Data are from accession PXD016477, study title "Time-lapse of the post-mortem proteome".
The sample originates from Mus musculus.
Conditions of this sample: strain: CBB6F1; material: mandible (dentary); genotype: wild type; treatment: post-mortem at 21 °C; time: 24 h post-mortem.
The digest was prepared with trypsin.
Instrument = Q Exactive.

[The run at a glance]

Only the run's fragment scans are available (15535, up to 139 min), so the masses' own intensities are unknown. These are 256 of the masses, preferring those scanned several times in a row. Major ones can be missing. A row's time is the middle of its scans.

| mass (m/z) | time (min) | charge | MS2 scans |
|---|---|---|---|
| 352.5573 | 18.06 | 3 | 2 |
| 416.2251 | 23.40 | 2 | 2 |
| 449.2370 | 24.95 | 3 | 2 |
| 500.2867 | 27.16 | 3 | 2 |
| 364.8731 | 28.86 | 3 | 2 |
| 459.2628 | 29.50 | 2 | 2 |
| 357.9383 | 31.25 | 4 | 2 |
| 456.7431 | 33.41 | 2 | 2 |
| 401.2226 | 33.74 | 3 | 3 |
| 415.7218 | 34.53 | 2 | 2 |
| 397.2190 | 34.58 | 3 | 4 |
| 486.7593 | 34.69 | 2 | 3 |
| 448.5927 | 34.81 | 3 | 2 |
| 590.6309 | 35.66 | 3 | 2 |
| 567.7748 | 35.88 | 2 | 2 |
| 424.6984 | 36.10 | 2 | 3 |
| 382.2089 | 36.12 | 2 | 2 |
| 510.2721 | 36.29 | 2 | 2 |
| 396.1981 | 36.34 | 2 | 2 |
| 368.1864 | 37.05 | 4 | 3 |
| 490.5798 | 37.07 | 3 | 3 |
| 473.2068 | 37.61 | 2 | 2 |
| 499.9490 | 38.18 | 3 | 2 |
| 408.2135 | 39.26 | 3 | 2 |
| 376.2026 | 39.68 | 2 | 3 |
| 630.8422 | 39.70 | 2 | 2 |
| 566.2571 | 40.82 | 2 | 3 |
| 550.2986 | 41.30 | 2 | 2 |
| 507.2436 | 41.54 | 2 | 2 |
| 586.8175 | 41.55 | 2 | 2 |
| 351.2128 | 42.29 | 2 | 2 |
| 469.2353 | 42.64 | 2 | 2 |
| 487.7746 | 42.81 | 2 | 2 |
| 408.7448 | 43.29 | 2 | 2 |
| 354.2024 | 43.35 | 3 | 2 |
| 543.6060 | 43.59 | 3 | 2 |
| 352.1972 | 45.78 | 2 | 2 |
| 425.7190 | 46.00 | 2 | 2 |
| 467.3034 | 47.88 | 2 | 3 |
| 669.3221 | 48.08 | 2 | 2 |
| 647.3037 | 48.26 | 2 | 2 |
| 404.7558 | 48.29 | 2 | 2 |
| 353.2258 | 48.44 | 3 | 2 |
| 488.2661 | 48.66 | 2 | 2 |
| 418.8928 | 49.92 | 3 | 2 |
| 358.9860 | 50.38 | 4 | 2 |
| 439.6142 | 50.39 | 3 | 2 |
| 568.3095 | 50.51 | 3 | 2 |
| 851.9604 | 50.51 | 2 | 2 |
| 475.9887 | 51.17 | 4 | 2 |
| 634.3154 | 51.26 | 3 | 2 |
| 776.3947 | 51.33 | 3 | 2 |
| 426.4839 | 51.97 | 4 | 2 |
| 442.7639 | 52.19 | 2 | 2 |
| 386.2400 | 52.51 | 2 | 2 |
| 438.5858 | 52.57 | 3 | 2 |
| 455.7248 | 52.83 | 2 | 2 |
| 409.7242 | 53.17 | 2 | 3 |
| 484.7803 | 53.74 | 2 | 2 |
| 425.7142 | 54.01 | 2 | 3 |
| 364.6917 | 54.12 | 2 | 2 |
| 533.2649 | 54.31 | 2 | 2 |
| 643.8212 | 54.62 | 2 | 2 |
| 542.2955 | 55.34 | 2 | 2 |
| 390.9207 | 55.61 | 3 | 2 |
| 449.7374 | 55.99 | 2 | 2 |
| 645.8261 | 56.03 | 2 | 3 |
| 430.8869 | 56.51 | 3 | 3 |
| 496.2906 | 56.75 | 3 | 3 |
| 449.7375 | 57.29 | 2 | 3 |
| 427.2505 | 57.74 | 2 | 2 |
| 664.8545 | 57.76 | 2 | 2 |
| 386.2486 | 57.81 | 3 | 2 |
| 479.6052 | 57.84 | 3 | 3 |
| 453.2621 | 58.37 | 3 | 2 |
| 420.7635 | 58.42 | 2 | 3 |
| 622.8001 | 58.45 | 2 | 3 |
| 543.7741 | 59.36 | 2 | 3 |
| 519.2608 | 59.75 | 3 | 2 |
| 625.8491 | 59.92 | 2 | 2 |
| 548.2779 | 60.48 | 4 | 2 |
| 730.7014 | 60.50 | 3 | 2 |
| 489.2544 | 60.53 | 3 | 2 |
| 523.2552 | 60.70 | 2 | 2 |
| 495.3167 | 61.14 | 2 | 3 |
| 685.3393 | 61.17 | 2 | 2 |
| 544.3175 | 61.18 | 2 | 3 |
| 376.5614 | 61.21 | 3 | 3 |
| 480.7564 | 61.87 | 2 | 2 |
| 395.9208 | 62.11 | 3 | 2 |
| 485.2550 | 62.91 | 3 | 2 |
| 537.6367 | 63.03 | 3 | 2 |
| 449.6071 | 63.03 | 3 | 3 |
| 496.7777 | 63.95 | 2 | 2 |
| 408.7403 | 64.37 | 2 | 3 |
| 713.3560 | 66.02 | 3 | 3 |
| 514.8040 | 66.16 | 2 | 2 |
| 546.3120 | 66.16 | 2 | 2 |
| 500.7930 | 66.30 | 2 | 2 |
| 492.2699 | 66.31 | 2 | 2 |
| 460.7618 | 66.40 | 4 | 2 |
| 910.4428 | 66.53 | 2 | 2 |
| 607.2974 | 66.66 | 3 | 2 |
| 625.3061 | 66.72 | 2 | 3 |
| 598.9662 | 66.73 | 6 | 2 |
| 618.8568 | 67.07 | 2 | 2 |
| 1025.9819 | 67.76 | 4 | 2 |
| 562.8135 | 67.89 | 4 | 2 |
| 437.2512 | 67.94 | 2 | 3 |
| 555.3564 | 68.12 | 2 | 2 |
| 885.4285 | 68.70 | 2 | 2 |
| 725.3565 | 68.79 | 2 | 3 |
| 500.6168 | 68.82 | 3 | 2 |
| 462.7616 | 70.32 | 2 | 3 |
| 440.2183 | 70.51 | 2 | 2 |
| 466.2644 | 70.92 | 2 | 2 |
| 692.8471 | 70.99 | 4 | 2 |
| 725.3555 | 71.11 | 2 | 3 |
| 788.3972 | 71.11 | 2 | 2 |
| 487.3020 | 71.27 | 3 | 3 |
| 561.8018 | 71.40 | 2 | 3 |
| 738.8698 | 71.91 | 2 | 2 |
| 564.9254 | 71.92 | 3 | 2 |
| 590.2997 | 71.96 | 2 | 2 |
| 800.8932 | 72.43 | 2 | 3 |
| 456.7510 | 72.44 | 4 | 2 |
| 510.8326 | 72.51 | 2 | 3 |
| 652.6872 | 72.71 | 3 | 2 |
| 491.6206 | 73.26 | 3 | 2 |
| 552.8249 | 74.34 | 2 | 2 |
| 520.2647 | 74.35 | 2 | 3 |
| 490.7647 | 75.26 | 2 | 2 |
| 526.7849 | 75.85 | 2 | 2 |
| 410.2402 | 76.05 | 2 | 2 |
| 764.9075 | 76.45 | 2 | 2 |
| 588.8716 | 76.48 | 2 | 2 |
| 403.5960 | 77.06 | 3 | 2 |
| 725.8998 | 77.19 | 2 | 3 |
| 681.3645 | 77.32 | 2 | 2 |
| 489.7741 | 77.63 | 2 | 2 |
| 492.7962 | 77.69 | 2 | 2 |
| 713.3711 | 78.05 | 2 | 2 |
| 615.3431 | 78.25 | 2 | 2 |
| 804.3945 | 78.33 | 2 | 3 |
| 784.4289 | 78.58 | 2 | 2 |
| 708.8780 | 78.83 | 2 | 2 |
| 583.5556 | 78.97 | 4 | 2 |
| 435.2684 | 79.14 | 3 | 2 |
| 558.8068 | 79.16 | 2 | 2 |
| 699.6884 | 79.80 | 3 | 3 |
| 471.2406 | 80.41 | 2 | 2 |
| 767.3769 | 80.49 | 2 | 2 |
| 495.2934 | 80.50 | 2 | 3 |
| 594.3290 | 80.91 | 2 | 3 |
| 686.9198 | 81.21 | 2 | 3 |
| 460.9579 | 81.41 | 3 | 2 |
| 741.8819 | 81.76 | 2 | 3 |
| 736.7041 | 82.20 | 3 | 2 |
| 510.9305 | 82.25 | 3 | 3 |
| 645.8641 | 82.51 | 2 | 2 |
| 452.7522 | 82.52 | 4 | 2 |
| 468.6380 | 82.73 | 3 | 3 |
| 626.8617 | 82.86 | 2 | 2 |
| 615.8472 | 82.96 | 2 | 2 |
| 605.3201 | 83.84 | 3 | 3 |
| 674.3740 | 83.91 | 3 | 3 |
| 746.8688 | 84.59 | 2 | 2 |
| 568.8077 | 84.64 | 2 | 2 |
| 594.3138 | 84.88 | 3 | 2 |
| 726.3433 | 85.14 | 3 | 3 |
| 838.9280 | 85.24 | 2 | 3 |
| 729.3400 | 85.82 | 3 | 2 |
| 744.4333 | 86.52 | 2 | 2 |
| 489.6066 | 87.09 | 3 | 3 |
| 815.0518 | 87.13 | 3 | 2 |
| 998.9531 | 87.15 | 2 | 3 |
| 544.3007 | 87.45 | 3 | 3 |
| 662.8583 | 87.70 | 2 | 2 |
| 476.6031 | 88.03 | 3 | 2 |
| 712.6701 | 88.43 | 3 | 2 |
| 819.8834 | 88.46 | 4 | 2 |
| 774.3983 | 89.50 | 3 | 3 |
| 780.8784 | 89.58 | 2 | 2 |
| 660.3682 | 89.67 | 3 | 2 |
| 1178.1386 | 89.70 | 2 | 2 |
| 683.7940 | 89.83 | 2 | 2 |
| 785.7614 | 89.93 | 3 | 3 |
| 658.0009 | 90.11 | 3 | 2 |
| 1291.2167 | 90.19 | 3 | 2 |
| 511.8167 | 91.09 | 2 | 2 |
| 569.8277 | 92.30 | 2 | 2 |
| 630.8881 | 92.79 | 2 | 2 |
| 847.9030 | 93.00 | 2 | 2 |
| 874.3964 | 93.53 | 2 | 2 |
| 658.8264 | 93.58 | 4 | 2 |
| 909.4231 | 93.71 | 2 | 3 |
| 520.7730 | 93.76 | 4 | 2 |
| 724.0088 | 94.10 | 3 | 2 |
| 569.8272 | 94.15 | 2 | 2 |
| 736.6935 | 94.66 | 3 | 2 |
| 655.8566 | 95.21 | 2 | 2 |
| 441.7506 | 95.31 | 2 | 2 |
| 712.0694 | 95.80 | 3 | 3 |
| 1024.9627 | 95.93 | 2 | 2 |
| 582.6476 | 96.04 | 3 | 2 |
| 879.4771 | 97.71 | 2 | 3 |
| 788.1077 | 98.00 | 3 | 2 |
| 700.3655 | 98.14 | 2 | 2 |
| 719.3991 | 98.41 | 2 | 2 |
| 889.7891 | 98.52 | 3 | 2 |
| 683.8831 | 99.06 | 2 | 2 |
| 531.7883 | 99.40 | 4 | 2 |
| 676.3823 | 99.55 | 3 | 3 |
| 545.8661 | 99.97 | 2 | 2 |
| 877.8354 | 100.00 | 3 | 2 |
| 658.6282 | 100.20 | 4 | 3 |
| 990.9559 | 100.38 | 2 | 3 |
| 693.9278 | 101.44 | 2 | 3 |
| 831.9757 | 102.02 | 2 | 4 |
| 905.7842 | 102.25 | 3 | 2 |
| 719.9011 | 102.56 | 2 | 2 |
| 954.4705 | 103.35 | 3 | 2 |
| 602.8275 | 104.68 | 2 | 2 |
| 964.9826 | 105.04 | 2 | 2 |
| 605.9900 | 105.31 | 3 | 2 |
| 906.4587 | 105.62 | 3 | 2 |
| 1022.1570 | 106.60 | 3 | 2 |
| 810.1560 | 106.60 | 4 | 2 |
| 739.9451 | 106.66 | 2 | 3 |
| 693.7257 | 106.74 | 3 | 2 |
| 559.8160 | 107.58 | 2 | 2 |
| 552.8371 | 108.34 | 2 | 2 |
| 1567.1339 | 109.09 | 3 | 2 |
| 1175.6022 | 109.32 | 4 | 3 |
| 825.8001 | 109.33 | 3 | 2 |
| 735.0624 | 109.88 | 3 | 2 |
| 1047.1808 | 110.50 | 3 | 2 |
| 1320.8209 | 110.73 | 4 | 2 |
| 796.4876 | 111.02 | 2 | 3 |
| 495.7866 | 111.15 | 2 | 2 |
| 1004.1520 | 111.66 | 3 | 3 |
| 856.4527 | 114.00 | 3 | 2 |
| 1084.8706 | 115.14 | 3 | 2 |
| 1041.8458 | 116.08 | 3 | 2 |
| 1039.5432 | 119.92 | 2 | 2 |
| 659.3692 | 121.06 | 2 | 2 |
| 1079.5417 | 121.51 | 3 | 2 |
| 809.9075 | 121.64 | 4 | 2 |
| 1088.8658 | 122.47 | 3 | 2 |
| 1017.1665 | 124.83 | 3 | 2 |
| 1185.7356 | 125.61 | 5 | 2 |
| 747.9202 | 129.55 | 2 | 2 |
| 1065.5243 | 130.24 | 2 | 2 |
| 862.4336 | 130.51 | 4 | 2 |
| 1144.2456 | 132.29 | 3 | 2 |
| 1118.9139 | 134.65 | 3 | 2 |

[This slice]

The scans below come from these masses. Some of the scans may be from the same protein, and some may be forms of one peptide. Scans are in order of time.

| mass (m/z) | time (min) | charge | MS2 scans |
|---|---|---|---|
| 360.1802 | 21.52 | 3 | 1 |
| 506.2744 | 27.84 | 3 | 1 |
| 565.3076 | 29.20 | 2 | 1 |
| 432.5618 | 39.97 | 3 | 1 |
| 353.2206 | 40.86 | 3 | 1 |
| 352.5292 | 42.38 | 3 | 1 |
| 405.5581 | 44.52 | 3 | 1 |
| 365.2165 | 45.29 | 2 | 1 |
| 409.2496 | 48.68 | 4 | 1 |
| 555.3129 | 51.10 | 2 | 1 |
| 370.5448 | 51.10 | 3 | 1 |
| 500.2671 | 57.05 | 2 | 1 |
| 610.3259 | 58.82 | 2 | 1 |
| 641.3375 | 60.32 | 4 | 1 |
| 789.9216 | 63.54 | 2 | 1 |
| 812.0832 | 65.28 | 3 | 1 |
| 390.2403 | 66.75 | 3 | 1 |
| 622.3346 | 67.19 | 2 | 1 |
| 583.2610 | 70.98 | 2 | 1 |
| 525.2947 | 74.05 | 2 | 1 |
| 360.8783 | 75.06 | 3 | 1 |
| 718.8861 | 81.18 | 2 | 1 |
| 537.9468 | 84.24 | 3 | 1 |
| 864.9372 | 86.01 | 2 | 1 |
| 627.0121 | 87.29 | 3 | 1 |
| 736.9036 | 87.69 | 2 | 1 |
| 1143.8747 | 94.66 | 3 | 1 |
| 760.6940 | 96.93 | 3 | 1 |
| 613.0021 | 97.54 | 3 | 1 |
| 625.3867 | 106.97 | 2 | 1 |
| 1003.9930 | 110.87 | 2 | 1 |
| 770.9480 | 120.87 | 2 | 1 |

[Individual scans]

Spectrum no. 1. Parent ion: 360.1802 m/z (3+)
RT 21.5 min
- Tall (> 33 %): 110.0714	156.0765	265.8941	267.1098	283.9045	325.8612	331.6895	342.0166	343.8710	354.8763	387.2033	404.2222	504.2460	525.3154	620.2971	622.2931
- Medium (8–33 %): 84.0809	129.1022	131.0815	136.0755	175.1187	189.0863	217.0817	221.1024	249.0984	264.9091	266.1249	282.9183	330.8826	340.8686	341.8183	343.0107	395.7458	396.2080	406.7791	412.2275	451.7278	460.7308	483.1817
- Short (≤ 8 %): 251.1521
Rank 1: no reliable match

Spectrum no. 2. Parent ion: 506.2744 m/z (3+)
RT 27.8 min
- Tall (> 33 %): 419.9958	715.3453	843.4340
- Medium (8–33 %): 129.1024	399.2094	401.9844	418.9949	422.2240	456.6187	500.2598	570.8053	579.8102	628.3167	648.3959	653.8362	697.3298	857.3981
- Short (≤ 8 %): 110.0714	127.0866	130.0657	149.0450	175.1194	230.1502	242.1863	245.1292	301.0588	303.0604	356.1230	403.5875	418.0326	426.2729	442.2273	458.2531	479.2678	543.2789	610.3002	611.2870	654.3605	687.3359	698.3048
Rank 1: [Acetyl]-STKTTIKSQTSHR - 99%
From: Keratin, type II cytoskeletal 6A (Krt6a, P50446) (or a close relative), a common contaminant
Fragment matches:
175.1194 → y1
399.2094 → y3
500.2598 → y4
628.3167 → y5
715.3453 → y6
843.4340 → y7
422.2240 → y7^2
579.8102 → y10^2
610.3002 → y5-18
611.2870 → y5-17
697.3298 → y6-18
570.8053 → y10-18^2
442.2273 → b4-18
543.2789 → b5-18
230.1502 → internal-TK
242.1863 → internal-IK
110.0714 → imm H

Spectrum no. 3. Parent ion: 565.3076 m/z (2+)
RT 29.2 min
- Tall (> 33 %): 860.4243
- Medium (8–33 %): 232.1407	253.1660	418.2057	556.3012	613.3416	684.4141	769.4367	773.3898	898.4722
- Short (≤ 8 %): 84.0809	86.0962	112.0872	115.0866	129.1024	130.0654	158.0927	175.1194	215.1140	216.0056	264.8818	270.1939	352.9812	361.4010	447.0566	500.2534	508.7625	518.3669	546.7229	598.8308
Rank 1: LRSGAQVGEGR - 99%
From: Lysyl oxidase homolog 4 (Loxl4, Q6NV59)
Fragment matches:
175.1194 → y1
232.1407 → y2
418.2057 → y4
773.3898 → y8
860.4243 → y9
508.7625 → y10^2
270.1939 → b2
613.3416 → b6
769.4367 → b8
898.4722 → b9
158.0927 → y1-17
215.1140 → y2-17
500.2534 → y5-17
253.1660 → b2-17
556.3012 → parent-18^2
86.0962 → imm L/I
112.0872 → imm R-17

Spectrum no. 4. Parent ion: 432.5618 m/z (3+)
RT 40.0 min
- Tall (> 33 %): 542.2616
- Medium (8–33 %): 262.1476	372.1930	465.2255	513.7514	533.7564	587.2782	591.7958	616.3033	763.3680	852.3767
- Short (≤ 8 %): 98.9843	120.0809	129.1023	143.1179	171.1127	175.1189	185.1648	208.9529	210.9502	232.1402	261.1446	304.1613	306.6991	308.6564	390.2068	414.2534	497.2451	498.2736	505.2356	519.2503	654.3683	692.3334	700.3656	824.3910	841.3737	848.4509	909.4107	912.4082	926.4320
Rank 1: LVGPADRPEEGR - 99%
From: Lysyl oxidase homolog 4 (Loxl4, Q6NV59)
Fragment matches:
175.1189 → y1
232.1402 → y2
587.2782 → y5
372.1930 → y6^2
465.2255 → y8^2
513.7514 → y9^2
542.2616 → y10^2
591.7958 → y11^2
841.3737 → y7-17
912.4082 → y8-17
505.2356 → y9-17^2
185.1648 → a2

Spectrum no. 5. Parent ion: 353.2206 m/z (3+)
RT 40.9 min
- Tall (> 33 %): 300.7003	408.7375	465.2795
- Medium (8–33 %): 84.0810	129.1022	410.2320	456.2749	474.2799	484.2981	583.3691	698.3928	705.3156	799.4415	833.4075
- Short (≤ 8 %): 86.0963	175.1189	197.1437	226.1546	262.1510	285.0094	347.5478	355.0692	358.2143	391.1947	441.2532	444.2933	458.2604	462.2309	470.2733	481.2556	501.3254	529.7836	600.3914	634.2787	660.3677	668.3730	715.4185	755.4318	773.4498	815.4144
Rank 1: KLTDVGIRR - 99%
From: Long-chain specific acyl-CoA dehydrogenase, mitochondrial (Acadl, P51174)
Fragment matches:
175.1189 → y1
501.3254 → y4
600.3914 → y5
300.7003 → y5^2
715.4185 → y6
358.2143 → y6^2
408.7375 → y7^2
465.2795 → y8^2
458.2604 → b4
484.2981 → y4-17
583.3691 → y5-17
698.3928 → y6-17
799.4415 → y7-17
456.2749 → y8-18^2
347.5478 → parent-17^3
84.0810 → imm K-17
86.0963 → imm L/I

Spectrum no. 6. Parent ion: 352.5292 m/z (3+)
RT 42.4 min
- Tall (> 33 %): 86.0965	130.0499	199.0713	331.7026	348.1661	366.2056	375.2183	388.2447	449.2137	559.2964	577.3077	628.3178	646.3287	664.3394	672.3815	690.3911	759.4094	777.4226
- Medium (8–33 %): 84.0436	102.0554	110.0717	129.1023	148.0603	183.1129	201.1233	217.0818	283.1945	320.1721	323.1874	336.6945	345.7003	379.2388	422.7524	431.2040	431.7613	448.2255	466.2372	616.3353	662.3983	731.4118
Rank 1: unknown

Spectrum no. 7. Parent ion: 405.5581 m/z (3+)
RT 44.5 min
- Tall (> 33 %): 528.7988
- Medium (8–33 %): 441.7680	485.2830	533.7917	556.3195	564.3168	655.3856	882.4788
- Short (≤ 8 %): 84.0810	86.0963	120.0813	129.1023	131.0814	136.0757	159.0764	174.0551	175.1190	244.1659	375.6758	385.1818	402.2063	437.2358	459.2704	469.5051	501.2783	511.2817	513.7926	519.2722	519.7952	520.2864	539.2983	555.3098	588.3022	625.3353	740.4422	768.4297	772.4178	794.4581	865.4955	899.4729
Rank 1: SASSARVPGLNR - 99%
From: Keratin, type II cytoskeletal 6A (Krt6a, P50446) (or a close relative), a common contaminant
Fragment matches:
175.1190 → y1
459.2704 → y4
556.3195 → y5
655.3856 → y6
441.7680 → y8^2
485.2830 → y9^2
528.7988 → y10^2
564.3168 → y11^2
159.0764 → b2
539.2983 → y5-17
794.4581 → y7-17
865.4955 → y8-17
519.7952 → y10-18^2
520.2864 → y10-17^2
555.3098 → y11-18^2
131.0814 → a2
402.2063 → internal-SSAR
86.0963 → imm L/I

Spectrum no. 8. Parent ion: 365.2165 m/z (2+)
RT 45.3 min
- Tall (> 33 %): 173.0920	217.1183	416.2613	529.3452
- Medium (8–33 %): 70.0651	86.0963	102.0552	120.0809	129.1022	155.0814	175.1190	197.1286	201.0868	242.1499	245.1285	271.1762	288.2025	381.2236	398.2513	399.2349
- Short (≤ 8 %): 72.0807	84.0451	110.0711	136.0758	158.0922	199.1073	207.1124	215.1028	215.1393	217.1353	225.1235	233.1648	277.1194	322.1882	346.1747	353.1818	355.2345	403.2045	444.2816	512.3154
Rank 1: EAIGALR - 95%
From: EH domain-containing protein 2 (Ehd2, Q8BH64) (or a close relative)
Fragment matches:
175.1190 → y1
288.2025 → y2
416.2613 → y4
529.3452 → y5
201.0868 → b2
158.0922 → y1-17
271.1762 → y2-17
398.2513 → y4-18
399.2349 → y4-17
512.3154 → y5-17
353.1818 → b4-18
102.0552 → a1
173.0920 → a2
242.1499 → internal-AIG
355.2345 → internal-IGAL
84.0451 → imm E-18
86.0963 → imm L/I

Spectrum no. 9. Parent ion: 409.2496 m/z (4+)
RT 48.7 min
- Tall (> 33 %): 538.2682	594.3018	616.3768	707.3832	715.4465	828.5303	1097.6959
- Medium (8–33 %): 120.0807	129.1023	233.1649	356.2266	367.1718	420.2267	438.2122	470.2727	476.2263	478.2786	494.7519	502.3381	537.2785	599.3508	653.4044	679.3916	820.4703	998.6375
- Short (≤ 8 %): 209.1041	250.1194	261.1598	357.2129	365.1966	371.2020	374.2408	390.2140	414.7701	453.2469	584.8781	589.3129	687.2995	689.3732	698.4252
Rank 1: VTQHAVGIIVNKQVK - 99%
From: Large ribosomal subunit protein eL21 (Rpl21, O09167)
Fragment matches:
374.2408 → y3
502.3381 → y4
616.3768 → y5
715.4465 → y6
828.5303 → y7
414.7701 → y7^2
998.6375 → y9
1097.6959 → y10
584.8781 → y11^2
653.4044 → y12^2
537.2785 → b5
129.1023 → y1-18
356.2266 → y3-18
357.2129 → y3-17
599.3508 → y5-17
698.4252 → y6-17
209.1041 → internal-HA
365.1966 → internal-HAVG
367.1718 → internal-TQH
371.2020 → internal-NKQ
438.2122 → internal-TQHA
470.2727 → internal-VNKQ

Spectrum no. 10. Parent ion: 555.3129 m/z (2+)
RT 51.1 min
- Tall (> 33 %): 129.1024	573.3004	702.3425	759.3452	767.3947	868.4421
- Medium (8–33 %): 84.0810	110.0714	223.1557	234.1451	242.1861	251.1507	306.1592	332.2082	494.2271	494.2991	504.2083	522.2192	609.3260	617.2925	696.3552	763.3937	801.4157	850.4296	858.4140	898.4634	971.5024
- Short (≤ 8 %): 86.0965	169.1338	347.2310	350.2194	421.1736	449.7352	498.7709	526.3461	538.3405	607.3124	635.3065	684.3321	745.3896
Rank 1: LKTASDFISK - 99%
From: Gelsolin (Gsn, P13020)
Fragment matches:
234.1451 → y2
347.2310 → y3
494.2991 → y4
609.3260 → y5
696.3552 → y6
767.3947 → y7
868.4421 → y8
498.7709 → y9^2
242.1861 → b2
251.1507 → b5^2
763.3937 → b7
129.1024 → y1-18
850.4296 → y8-18
745.3896 → b7-18
421.1736 → internal-ASDF
84.0810 → imm K-17
86.0965 → imm L/I

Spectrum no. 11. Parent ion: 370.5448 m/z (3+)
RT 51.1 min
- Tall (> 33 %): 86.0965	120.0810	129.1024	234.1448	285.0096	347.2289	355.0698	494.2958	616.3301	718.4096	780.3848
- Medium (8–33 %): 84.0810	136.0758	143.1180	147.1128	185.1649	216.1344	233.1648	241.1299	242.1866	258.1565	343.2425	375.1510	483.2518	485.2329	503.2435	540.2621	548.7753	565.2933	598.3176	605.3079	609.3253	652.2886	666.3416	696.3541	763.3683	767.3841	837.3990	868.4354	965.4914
Same neutral mass as scan 10, in a different charge state and at about the same time. Recurring here: scan 10's b2, y2, y3, y4, y5, y6 and y8.
Rank 1: LKTASDFISK - 99%
From: Gelsolin (Gsn, P13020)
Fragment matches:
147.1128 → y1
234.1448 → y2
347.2289 → y3
494.2958 → y4
609.3253 → y5
696.3541 → y6
868.4354 → y8
242.1866 → b2
616.3301 → b6
129.1024 → y1-18
216.1344 → y2-18
598.3176 → b6-18
375.1510 → internal-TASD
84.0810 → imm K-17
86.0965 → imm L/I
120.0810 → imm F

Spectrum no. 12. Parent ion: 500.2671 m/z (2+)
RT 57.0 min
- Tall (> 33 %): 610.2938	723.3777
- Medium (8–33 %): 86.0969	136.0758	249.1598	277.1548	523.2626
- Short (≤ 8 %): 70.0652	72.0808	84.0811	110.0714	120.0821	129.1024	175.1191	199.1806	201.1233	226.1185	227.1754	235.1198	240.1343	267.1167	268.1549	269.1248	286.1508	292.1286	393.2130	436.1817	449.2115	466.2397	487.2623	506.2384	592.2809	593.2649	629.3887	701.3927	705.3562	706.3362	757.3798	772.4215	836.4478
Rank 1: YLISGYQR - 99%
From: Pregnancy zone protein (Pzp, Q61838)
Fragment matches:
175.1191 → y1
466.2397 → y3
523.2626 → y4
610.2938 → y5
723.3777 → y6
277.1548 → b2
286.1508 → y2-17
449.2115 → y3-17
506.2384 → y4-17
592.2809 → y5-18
593.2649 → y5-17
249.1598 → a2
199.1806 → internal-LI-28
201.1233 → internal-IS
227.1754 → internal-LI
292.1286 → internal-YQ
436.1817 → internal-SGYQ
86.0969 → imm L/I
136.0758 → imm Y

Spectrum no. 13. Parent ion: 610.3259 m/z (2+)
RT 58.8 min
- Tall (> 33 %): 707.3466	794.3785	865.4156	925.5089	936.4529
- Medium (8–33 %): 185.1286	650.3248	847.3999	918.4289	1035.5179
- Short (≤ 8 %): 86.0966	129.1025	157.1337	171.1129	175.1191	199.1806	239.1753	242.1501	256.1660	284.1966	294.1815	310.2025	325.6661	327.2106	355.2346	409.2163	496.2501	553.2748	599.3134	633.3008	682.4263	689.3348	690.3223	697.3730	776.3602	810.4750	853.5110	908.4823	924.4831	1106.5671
Rank 1: LAVAASGPGSSFR - 99%
From: Pregnancy zone protein (Pzp, Q61838)
Fragment matches:
175.1191 → y1
409.2163 → y3
496.2501 → y4
553.2748 → y5
650.3248 → y6
325.6661 → y6^2
707.3466 → y7
794.3785 → y8
865.4156 → y9
936.4529 → y10
1035.5179 → y11
1106.5671 → y12
185.1286 → b2
284.1966 → b3
355.2346 → b4
633.3008 → y6-17
689.3348 → y7-18
690.3223 → y7-17
776.3602 → y8-18
847.3999 → y9-18
157.1337 → a2
171.1129 → internal-AV
242.1501 → internal-AVA
86.0966 → imm L/I

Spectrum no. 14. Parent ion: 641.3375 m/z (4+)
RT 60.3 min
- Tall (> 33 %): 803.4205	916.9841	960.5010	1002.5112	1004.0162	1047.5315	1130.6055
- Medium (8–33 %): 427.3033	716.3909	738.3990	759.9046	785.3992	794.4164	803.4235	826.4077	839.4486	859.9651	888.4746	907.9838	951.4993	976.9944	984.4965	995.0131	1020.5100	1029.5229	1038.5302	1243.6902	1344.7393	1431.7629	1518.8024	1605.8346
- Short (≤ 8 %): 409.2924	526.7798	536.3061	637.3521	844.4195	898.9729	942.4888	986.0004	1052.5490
Rank 1: AIGGGLSSSGGLSSSTIKYTTTSSSKK - 99%
From: Keratin, type II cytoskeletal 6A (Krt6a, P50446) (or a close relative), a common contaminant
Fragment matches:
536.3061 → y5
637.3521 → y6
738.3990 → y7
839.4486 → y8
1002.5112 → y9
1130.6055 → y10
1243.6902 → y11
1344.7393 → y12
1431.7629 → y13
716.3909 → y13^2
1518.8024 → y14
759.9046 → y14^2
1605.8346 → y15
803.4205 → y15^2
859.9651 → y16^2
888.4746 → y17^2
916.9841 → y18^2
960.5010 → y19^2
1004.0162 → y20^2
1047.5315 → y21^2
844.4195 → b11
984.4965 → y9-18
794.4164 → y15-18^2
907.9838 → y18-18^2
951.4993 → y19-18^2
995.0131 → y20-18^2
1038.5302 → y21-18^2
826.4077 → b11-18

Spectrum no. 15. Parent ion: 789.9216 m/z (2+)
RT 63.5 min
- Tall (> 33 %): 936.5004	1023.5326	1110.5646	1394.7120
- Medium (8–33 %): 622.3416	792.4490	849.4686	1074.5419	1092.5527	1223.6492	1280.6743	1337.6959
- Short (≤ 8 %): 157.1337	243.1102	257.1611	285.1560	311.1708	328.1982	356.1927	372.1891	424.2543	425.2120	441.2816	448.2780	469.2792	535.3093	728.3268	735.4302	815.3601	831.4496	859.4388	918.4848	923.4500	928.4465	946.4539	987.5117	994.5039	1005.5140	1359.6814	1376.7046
Relative to scan 14, this peptide measures about 983.49 Da lighter. Moved by the same mass: that scan's y13 to 448.2780 (y4 here), y14 to 535.3093 (y5 here), y15 to 622.3416 (y6 here).
Rank 1: AIGGGLSSSGGLSSSTIK - 99%
From: Keratin, type II cytoskeletal 6A (Krt6a, P50446) (or a close relative), a common contaminant
Fragment matches:
448.2780 → y4
535.3093 → y5
622.3416 → y6
735.4302 → y7
792.4490 → y8
849.4686 → y9
936.5004 → y10
1023.5326 → y11
1110.5646 → y12
1223.6492 → y13
1280.6743 → y14
1337.6959 → y15
1394.7120 → y16
356.1927 → b5
469.2792 → b6
831.4496 → y9-18
918.4848 → y10-18
1005.5140 → y11-18
1092.5527 → y12-18
1376.7046 → y16-18
157.1337 → a2
328.1982 → a5
441.2816 → a6
285.1560 → internal-IGGG

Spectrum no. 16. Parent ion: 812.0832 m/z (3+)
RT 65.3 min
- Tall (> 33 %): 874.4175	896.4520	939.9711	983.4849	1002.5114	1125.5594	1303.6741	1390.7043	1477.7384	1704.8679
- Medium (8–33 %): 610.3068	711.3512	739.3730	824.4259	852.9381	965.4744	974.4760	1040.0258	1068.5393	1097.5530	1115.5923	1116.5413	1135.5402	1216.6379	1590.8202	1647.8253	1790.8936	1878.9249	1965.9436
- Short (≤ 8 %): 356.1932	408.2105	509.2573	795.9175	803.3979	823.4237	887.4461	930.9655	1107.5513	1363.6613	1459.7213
Compared with scan 14, the neutral mass is about 128.09 Da lighter. Moved by the same mass: scan 14's y5 to 408.2105 (y4 here), y6 to 509.2573 (y5 here), y7 to 610.3068 (y6 here), y8 to 711.3512 (y7 here), y9 to 874.4175 (y8 here).
Rank 1: AIGGGLSSSGGLSSSTIKYTTTSSSK - 99%
From: Keratin, type II cytoskeletal 6A (Krt6a, P50446) (or a close relative), a common contaminant
Fragment matches:
408.2105 → y4
509.2573 → y5
610.3068 → y6
711.3512 → y7
874.4175 → y8
1002.5114 → y9
1115.5923 → y10
1216.6379 → y11
1303.6741 → y12
1390.7043 → y13
1477.7384 → y14
739.3730 → y14^2
1590.8202 → y15
795.9175 → y15^2
824.4259 → y16^2
1704.8679 → y17
852.9381 → y17^2
896.4520 → y18^2
1878.9249 → y19
939.9711 → y19^2
1965.9436 → y20
983.4849 → y20^2
1040.0258 → y21^2
1068.5393 → y22^2
1125.5594 → y24^2
356.1932 → b5
1459.7213 → y14-18
887.4461 → y18-18^2
930.9655 → y19-18^2
974.4760 → y20-18^2

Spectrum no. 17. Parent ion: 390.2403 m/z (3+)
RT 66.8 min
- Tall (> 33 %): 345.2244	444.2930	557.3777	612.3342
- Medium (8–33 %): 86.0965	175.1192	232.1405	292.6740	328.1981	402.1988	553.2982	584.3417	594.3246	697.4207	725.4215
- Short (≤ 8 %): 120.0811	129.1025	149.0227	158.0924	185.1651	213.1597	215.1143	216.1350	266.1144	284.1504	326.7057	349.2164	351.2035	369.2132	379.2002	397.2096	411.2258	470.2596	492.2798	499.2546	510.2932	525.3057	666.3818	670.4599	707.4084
Rank 1: SKEGPLLVLGR - 99%
From: Peptidyl-glycine alpha-amidating monooxygenase (Pam, P97467)
Fragment matches:
175.1192 → y1
232.1405 → y2
345.2244 → y3
444.2930 → y4
557.3777 → y5
670.4599 → y6
216.1350 → b2
402.1988 → b4
499.2546 → b5
612.3342 → b6
725.4215 → b7
158.0924 → y1-17
215.1143 → y2-17
328.1981 → y3-17
594.3246 → b6-18
707.4084 → b7-18
584.3417 → a6
697.4207 → a7
185.1651 → internal-LV-28
213.1597 → internal-LV
397.2096 → internal-EGPL
86.0965 → imm L/I

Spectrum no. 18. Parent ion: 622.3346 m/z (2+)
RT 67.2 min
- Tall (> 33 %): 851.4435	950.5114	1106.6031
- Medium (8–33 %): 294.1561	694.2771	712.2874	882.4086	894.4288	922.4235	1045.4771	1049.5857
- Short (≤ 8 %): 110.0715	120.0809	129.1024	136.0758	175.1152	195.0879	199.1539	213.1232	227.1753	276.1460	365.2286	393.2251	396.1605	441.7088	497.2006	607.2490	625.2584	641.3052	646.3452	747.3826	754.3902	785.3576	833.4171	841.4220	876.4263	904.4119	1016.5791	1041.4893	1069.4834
Rank 1: HGVVPLATYMR - 99%
From: Large ribosomal subunit protein eL21 (Rpl21, O09167)
Fragment matches:
641.3052 → y5
754.3902 → y6
851.4435 → y7
950.5114 → y8
1049.5857 → y9
1106.6031 → y10
195.0879 → b2
294.1561 → b3
393.2251 → b4
276.1460 → b3-18
365.2286 → a4
396.1605 → internal-TYM
110.0715 → imm H
136.0758 → imm Y

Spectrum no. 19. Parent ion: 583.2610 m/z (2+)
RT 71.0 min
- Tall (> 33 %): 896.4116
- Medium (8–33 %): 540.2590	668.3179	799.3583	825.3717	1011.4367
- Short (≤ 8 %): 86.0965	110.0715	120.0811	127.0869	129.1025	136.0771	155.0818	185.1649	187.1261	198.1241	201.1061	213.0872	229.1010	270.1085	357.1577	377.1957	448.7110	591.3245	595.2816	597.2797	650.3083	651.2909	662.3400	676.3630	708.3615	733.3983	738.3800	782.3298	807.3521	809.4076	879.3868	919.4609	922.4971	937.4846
Rank 1: GPDPMQYMRA - 99%
From: Collagen alpha-1(II) chain (Col2a1, P28481)
Fragment matches:
377.1957 → y3
540.2590 → y4
668.3179 → y5
799.3583 → y6
896.4116 → y7
448.7110 → y7^2
1011.4367 → y8
155.0818 → b2
270.1085 → b3
651.2909 → y5-17
782.3298 → y6-17
879.3868 → y7-17
127.0869 → a2
201.1061 → internal-PM-28
213.0872 → internal-PD
229.1010 → internal-PM
357.1577 → internal-PMQ
136.0771 → imm Y

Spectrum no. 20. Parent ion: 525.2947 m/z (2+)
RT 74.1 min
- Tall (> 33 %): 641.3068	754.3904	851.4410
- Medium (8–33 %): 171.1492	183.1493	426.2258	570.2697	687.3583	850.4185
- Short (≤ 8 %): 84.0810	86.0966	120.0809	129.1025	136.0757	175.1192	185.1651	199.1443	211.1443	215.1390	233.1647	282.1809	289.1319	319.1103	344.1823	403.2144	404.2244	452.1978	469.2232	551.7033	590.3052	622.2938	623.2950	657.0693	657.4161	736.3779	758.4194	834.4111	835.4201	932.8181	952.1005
Relative to scan 18, the neutral mass is about 194.08 Da lighter. The peaks in common include scan 18's y5, y6 and y7. Moved by the same mass: that scan's b4 to 199.1443 (b2 here).
Rank 1: VVPLATYMR - 99%
From: Large ribosomal subunit protein eL21 (Rpl21, O09167)
Fragment matches:
175.1192 → y1
469.2232 → y3
570.2697 → y4
641.3068 → y5
754.3904 → y6
851.4410 → y7
426.2258 → y7^2
199.1443 → b2
289.1319 → y2-17
452.1978 → y3-17
623.2950 → y5-18
736.3779 → y6-18
834.4111 → y7-17
171.1492 → a2
183.1493 → internal-PL-28
211.1443 → internal-PL
282.1809 → internal-PLA
86.0966 → imm L/I
136.0757 → imm Y

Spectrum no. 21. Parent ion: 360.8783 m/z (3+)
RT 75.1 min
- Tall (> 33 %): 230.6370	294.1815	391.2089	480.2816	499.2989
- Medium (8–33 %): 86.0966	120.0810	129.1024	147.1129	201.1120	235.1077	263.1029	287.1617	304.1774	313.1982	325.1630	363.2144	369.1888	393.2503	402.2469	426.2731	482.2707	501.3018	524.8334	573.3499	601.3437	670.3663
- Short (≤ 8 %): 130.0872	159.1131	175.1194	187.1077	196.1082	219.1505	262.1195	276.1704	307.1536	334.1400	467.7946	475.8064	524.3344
Rank 1: FRSPLSVFK - 99%
From: Peptidyl-glycine alpha-amidating monooxygenase (Pam, P97467)
Fragment matches:
147.1129 → y1
294.1815 → y2
393.2503 → y3
480.2816 → y4
304.1774 → b2
391.2089 → b3
196.1082 → b3^2
601.3437 → b5
129.1024 → y1-18
130.0872 → y1-17
276.1704 → y2-18
670.3663 → b6-18
363.2144 → a3
573.3499 → a5
159.1131 → internal-SV-28
187.1077 → internal-SV
86.0966 → imm L/I
120.0810 → imm F

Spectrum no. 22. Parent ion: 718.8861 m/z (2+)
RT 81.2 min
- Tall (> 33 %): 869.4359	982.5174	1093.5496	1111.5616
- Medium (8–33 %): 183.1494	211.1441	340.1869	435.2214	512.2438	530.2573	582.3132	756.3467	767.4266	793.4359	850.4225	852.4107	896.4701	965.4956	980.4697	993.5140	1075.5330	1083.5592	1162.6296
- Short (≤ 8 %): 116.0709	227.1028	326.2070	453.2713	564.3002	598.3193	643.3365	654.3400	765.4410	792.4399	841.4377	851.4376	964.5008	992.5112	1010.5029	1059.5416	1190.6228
Rank 1: TNGKEPELLEPIP - 99%
From: Large ribosomal subunit protein eL21 (Rpl21, O09167)
Fragment matches:
116.0709 → y1
326.2070 → y3
530.2573 → b5
756.3467 → b7
869.4359 → b8
435.2214 → b8^2
982.5174 → b9
1111.5616 → b10
211.1441 → y2-18
512.2438 → b5-18
852.4107 → b8-17
964.5008 → b9-18
965.4956 → b9-17
1093.5496 → b10-18
841.4377 → a8
227.1028 → internal-EP
340.1869 → internal-PEL
453.2713 → internal-PELL
582.3132 → internal-PELLE

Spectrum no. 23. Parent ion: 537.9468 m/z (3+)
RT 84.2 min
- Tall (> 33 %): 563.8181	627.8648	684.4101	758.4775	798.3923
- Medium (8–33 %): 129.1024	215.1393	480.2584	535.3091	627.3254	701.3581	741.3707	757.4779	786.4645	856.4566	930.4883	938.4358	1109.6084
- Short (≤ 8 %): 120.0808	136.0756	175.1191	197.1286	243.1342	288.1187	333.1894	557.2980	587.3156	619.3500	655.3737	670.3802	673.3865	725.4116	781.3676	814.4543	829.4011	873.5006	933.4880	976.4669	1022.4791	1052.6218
Rank 1: GKGSSGLNLGNFFASR - 99%
From: Peptidyl-glycine alpha-amidating monooxygenase (Pam, P97467)
Fragment matches:
175.1191 → y1
333.1894 → y3
480.2584 → y4
627.3254 → y5
741.3707 → y6
798.3923 → y7
587.3156 → b7
701.3581 → b8
814.4543 → b9
781.3676 → y7-17
120.0808 → imm F

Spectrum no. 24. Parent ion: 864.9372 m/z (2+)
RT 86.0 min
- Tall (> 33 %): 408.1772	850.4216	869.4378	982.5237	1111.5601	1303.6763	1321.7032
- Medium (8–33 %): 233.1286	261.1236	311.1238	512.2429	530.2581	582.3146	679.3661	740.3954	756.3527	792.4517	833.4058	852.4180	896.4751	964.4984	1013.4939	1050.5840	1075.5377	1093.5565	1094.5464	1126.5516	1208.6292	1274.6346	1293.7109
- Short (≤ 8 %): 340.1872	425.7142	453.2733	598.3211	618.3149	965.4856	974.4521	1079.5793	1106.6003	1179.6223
Compared with scan 22, this peptide measures about 292.10 Da heavier. The peaks in common include that scan's b5, b7, b8, b9 and b10. Shifted by that mass: that scan's y1 to 408.1772 (y3 here), y3 to 618.3149 (y5 here).
Rank 1: TNGKEPELLEPIPYE - 99%
From: Large ribosomal subunit protein eL21 (Rpl21, O09167)
Fragment matches:
311.1238 → y2
408.1772 → y3
618.3149 → y5
530.2581 → b5
756.3527 → b7
869.4378 → b8
982.5237 → b9
1111.5601 → b10
1208.6292 → b11
1321.7032 → b12
512.2429 → b5-18
852.4180 → b8-17
1093.5565 → b10-18
1094.5464 → b10-17
1293.7109 → a12
233.1286 → internal-PY-28
261.1236 → internal-PY
340.1872 → internal-PEL
453.2733 → internal-PELL
582.3146 → internal-PELLE
679.3661 → internal-PELLEP

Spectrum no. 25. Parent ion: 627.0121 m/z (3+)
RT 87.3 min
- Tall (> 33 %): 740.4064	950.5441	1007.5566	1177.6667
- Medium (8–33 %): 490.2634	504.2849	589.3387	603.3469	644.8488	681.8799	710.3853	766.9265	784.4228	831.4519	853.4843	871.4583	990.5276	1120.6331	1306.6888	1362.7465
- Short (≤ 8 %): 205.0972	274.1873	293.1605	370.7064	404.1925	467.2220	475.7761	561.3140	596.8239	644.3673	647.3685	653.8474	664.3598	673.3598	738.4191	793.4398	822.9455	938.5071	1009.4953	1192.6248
Rank 1: FGAQLGQGLGPIHLSEVR - 99%
From: Lysyl oxidase homolog 4 (Loxl4, Q6NV59)
Fragment matches:
274.1873 → y2
490.2634 → y4
603.3469 → y5
740.4064 → y6
370.7064 → y6^2
853.4843 → y7
950.5441 → y8
475.7761 → y8^2
1007.5566 → y9
504.2849 → y9^2
1177.6667 → y11
589.3387 → y11^2
1362.7465 → y13
681.8799 → y13^2
738.4191 → y14^2
205.0972 → b2
404.1925 → b4
990.5276 → y9-17
644.3673 → y12-18^2
644.8488 → y12-17^2
673.3598 → y13-17^2
793.4398 → y15-18^2
467.2220 → internal-HLSE

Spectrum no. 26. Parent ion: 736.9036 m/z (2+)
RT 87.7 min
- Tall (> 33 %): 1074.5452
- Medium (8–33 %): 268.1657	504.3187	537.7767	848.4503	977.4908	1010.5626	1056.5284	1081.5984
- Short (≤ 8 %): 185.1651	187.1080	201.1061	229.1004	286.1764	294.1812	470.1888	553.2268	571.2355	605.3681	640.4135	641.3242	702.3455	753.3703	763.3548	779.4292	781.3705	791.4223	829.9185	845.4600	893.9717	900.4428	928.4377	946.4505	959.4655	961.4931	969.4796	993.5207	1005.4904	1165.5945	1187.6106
Rank 1: VSVLPEGGETPLFK - 99%
From: Gelsolin (Gsn, P13020)
Fragment matches:
294.1812 → y2
504.3187 → y4
605.3681 → y5
791.4223 → y7
848.4503 → y8
977.4908 → y9
1074.5452 → y10
537.7767 → y10^2
187.1080 → b2
286.1764 → b3
969.4796 → b10
1056.5284 → y10-18
268.1657 → b3-18
470.1888 → internal-PEGGE
571.2355 → internal-PEGGET

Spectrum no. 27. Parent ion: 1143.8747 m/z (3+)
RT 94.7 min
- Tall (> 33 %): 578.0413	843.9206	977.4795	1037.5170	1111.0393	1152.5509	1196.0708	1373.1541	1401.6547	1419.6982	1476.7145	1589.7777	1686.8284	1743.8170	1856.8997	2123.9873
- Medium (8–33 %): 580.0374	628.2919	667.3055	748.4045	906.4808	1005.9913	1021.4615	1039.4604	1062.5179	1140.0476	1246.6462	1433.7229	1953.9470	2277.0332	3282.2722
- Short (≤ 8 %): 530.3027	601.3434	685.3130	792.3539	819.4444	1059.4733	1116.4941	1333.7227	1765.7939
Rank 1: SGETGPVGPP[Oxidation]GSP[Oxidation]GPP[Oxidation]GPP[Oxidation]GPP[Oxidation]GPGIDMSAFAGLGQR - 70% or anything else - 30%
From: Collagen alpha-1(II) chain (Col2a1, P28481), if the peptide is right
Fragment matches:
530.3027 → y5
601.3434 → y6
748.4045 → y7
819.4444 → y8
906.4808 → y9
1037.5170 → y10
1152.5509 → y11
1419.6982 → y14
1476.7145 → y15
1589.7777 → y16
1686.8284 → y17
843.9206 → y17^2
1743.8170 → y18
1856.8997 → y19
1953.9470 → y20
977.4795 → y20^2
1005.9913 → y21^2
2123.9873 → y22
1062.5179 → y22^2
1111.0393 → y23^2
1196.0708 → y25^2
1373.1541 → y29^2
1401.6547 → y30^2
628.2919 → b7
685.3130 → b8
1039.4604 → b12
667.3055 → b8-18
1021.4615 → b12-18

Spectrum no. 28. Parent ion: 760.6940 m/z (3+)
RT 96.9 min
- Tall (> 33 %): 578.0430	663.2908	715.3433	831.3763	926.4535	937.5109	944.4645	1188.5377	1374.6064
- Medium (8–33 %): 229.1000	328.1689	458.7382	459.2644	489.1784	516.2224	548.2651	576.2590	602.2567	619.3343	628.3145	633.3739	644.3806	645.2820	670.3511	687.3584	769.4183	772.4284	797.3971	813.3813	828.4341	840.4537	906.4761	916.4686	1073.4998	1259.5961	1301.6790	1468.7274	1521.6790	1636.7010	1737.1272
Rank 1: FGSFHSPALEDADFDGKPMVL - 99%
From: EH domain-containing protein 2 (Ehd2, Q8BH64)
Fragment matches:
459.2644 → y4
644.3806 → y6
906.4761 → y8
576.2590 → b5
663.2908 → b6
831.3763 → b8
944.4645 → b9
1073.4998 → b10
1188.5377 → b11
1374.6064 → b13
1521.6790 → b14
1636.7010 → b15
645.2820 → b6-18
813.3813 → b8-18
926.4535 → b9-18
548.2651 → a5
916.4686 → a9
229.1000 → internal-PM
328.1689 → internal-PMV

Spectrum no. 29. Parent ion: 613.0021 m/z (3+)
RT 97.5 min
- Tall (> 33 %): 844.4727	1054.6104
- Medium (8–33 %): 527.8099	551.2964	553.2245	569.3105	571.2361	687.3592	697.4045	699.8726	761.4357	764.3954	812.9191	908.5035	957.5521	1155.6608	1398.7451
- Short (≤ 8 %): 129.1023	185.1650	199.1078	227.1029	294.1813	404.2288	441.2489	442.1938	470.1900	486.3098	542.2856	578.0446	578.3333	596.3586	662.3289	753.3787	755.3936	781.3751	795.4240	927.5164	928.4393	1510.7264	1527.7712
Rank 1: VLPEGGETPLFKQFFK - 80% or VLPEGGETPIFKQFFK - 20%
These differ only by I and L, which have the same mass.
From: Gelsolin (Gsn, P13020) (or a close relative)
Fragment matches, assuming the first:
294.1813 → y2
441.2489 → y3
569.3105 → y4
697.4045 → y5
844.4727 → y6
957.5521 → y7
1054.6104 → y8
527.8099 → y8^2
1155.6608 → y9
578.3333 → y9^2
1398.7451 → y12
699.8726 → y12^2
1527.7712 → y13
764.3954 → y13^2
812.9191 → y14^2
542.2856 → y14^3
129.1023 → y1-18
551.2964 → y4-18
755.3936 → y13-18^2
185.1650 → a2
199.1078 → internal-TP
227.1029 → internal-PE
404.2288 → internal-FKQ
470.1900 → internal-PEGGE
486.3098 → internal-PLFK
571.2361 → internal-PEGGET
761.4357 → internal-PLFKQF

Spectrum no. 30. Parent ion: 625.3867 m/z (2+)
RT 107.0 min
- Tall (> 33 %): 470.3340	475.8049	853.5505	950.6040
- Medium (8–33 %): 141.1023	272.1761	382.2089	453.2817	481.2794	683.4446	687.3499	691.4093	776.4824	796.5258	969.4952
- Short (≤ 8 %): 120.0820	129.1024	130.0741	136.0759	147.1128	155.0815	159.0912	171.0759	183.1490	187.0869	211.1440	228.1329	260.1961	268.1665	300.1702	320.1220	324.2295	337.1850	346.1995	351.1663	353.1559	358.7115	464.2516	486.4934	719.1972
Rank 1: LWPGLNVPLIK - 99%
From: Small ribosomal subunit protein uS5m (Mrps5, Q99N87)
Fragment matches:
147.1128 → y1
260.1961 → y2
470.3340 → y4
683.4446 → y6
796.5258 → y7
853.5505 → y8
950.6040 → y9
475.8049 → y9^2
300.1702 → b2
129.1024 → y1-18
272.1761 → a2
155.0815 → internal-PG
183.1490 → internal-PL-28
211.1440 → internal-PL
228.1329 → internal-LN
268.1665 → internal-PGL
324.2295 → internal-PLI
382.2089 → internal-PGLN
481.2794 → internal-PGLNV
159.0912 → imm W

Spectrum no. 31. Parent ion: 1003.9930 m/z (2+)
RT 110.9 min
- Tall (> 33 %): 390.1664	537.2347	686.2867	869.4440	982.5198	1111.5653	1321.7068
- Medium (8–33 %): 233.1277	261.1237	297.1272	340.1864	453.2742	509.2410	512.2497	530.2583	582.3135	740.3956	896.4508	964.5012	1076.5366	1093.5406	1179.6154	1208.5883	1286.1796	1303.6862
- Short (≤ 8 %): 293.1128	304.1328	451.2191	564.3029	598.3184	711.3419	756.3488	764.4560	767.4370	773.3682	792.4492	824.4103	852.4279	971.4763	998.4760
Compared with scan 24, this peptide measures about 278.11 Da heavier. The peaks in common include that scan's b5, b7, b8, b9, b10 and b12. Moved by the same mass: scan 24's y3 to 686.2867 (y5 here).
Rank 1: TNGKEPELLEPIPYEFM - 99%
From: Large ribosomal subunit protein eL21 (Rpl21, O09167)
Fragment matches:
297.1272 → y2
686.2867 → y5
896.4508 → y15^2
530.2583 → b5
756.3488 → b7
869.4440 → b8
982.5198 → b9
1111.5653 → b10
1321.7068 → b12
512.2497 → b5-18
964.5012 → b9-18
1303.6862 → b12-18
233.1277 → internal-PY-28
261.1237 → internal-PY
293.1128 → internal-YE
340.1864 → internal-PEL
390.1664 → internal-PYE
453.2742 → internal-PELL
537.2347 → internal-PYEF
582.3135 → internal-PELLE

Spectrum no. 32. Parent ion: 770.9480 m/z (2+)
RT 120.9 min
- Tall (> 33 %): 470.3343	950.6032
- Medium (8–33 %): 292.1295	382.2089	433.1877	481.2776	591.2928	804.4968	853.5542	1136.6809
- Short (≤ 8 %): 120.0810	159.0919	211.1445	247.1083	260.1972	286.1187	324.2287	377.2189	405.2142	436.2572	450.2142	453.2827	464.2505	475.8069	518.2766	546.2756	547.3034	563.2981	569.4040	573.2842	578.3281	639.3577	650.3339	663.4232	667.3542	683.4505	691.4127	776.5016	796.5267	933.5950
Relative to scan 30, the neutral mass is about 291.12 Da heavier. The peaks in common include that scan's y2, y4, y6, y7, y8, y9 and y9^2. Shifted by that mass: scan 30's b2 to 591.2928 (b5 here).
Rank 1: SGFLWPGLNVPLIK - 99%
From: Small ribosomal subunit protein uS5m (Mrps5, Q99N87)
Fragment matches:
260.1972 → y2
470.3343 → y4
569.4040 → y5
683.4505 → y6
796.5267 → y7
853.5542 → y8
950.6032 → y9
475.8069 → y9^2
1136.6809 → y10
292.1295 → b3
405.2142 → b4
591.2928 → b5
573.2842 → b5-18
377.2189 → a4
563.2981 → a5
211.1445 → internal-PL
324.2287 → internal-PLI
382.2089 → internal-PGLN
481.2776 → internal-PGLNV
578.3281 → internal-PGLNVP
120.0810 → imm F
159.0919 → imm W

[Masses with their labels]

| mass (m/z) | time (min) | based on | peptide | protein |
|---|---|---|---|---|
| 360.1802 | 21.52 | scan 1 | unknown | - |
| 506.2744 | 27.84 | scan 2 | [Acetyl]-STKTTIKSQTSHR | Krt6a (or a close relative), a contaminant |
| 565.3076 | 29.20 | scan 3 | LRSGAQVGEGR | Loxl4 |
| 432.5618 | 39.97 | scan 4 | LVGPADRPEEGR | Loxl4 |
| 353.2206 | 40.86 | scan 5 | KLTDVGIRR | Acadl |
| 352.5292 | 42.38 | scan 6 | unknown | - |
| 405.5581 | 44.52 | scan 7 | SASSARVPGLNR | Krt6a (or a close relative), a contaminant |
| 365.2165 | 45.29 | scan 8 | EAIGALR | Ehd2 (or a close relative) |
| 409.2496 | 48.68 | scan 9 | VTQHAVGIIVNKQVK | Rpl21 |
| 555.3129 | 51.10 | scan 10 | LKTASDFISK | Gsn |
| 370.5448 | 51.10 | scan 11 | LKTASDFISK | Gsn |
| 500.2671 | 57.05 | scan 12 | YLISGYQR | Pzp |
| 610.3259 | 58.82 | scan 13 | LAVAASGPGSSFR | Pzp |
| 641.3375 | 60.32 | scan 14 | AIGGGLSSSGGLSSSTIKYTTTSSSKK | Krt6a (or a close relative), a contaminant |
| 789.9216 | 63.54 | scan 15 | AIGGGLSSSGGLSSSTIK | Krt6a (or a close relative), a contaminant |
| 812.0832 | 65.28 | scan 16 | AIGGGLSSSGGLSSSTIKYTTTSSSK | Krt6a (or a close relative), a contaminant |
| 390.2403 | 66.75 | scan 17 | SKEGPLLVLGR | Pam |
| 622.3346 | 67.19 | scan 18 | HGVVPLATYMR | Rpl21 |
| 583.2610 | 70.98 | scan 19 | GPDPMQYMRA | Col2a1 |
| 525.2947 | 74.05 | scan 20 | VVPLATYMR | Rpl21 |
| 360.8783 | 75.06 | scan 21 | FRSPLSVFK | Pam |
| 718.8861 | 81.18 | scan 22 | TNGKEPELLEPIP | Rpl21 |
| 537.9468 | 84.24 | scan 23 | GKGSSGLNLGNFFASR | Pam |
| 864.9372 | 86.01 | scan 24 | TNGKEPELLEPIPYE | Rpl21 |
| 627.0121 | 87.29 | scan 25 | FGAQLGQGLGPIHLSEVR | Loxl4 |
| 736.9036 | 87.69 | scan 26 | VSVLPEGGETPLFK | Gsn |
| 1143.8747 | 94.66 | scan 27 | SGETGPVGPP[Oxidation]GSP[Oxidation]GPP[Oxidation]GPP[Oxidation]GPP[Oxidation]GPGIDMSAFAGLGQR (uncertain) | Col2a1, if the peptide is right |
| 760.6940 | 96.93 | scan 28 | FGSFHSPALEDADFDGKPMVL | Ehd2 |
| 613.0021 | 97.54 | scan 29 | VLPEGGETPLFKQFFK (I or L uncertain) | Gsn (or a close relative) |
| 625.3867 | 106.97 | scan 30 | LWPGLNVPLIK | Mrps5 |
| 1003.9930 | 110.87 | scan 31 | TNGKEPELLEPIPYEFM | Rpl21 |
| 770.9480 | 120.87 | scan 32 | SGFLWPGLNVPLIK | Mrps5 |

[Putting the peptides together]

- Scans 2, 7, 14, 15 and 16: 5 peptides of Keratin, type II cytoskeletal 6A (Krt6a, P50446), a common contaminant. These scans cover residues 2-14, 17-28 and 523-549 of its 553 residues. 3 of the peptides could also come from a close relative.
- Scans 3, 4 and 25: 3 peptides of Lysyl oxidase homolog 4 (Loxl4, Q6NV59). These scans cover residues 35-46, 314-324 and 363-380 of its 757 residues.
- Scans 8 and 28: 2 peptides of EH domain-containing protein 2 (Ehd2, Q8BH64). These scans cover residues 42-62 and 202-208 of its 543 residues. 1 of the peptides could also come from a close relative.
- Scans 9, 18, 20, 22, 24 and 31: 6 peptides of Large ribosomal subunit protein eL21 (Rpl21, O09167). These scans cover residues 22-32, 67-81 and 143-159 of its 160 residues.
- Scans 10, 11, 26 and 29: 3 peptides of Gelsolin (Gsn, P13020). These scans cover residues 357-366 and 375-392 of its 780 residues. 1 of the peptides could also come from a close relative.
- Scans 12 and 13: 2 peptides of Pregnancy zone protein (Pzp, Q61838). These scans cover residues 706-718 and 1019-1026 of its 1495 residues.
- Scans 17, 21 and 23: 3 peptides of Peptidyl-glycine alpha-amidating monooxygenase (Pam, P97467). These scans cover residues 25-33, 612-622 and 921-936 of its 979 residues.
- Scans 30 and 32: 2 peptides of Small ribosomal subunit protein uS5m (Mrps5, Q99N87). These scans cover residues 139-152 of its 432 residues.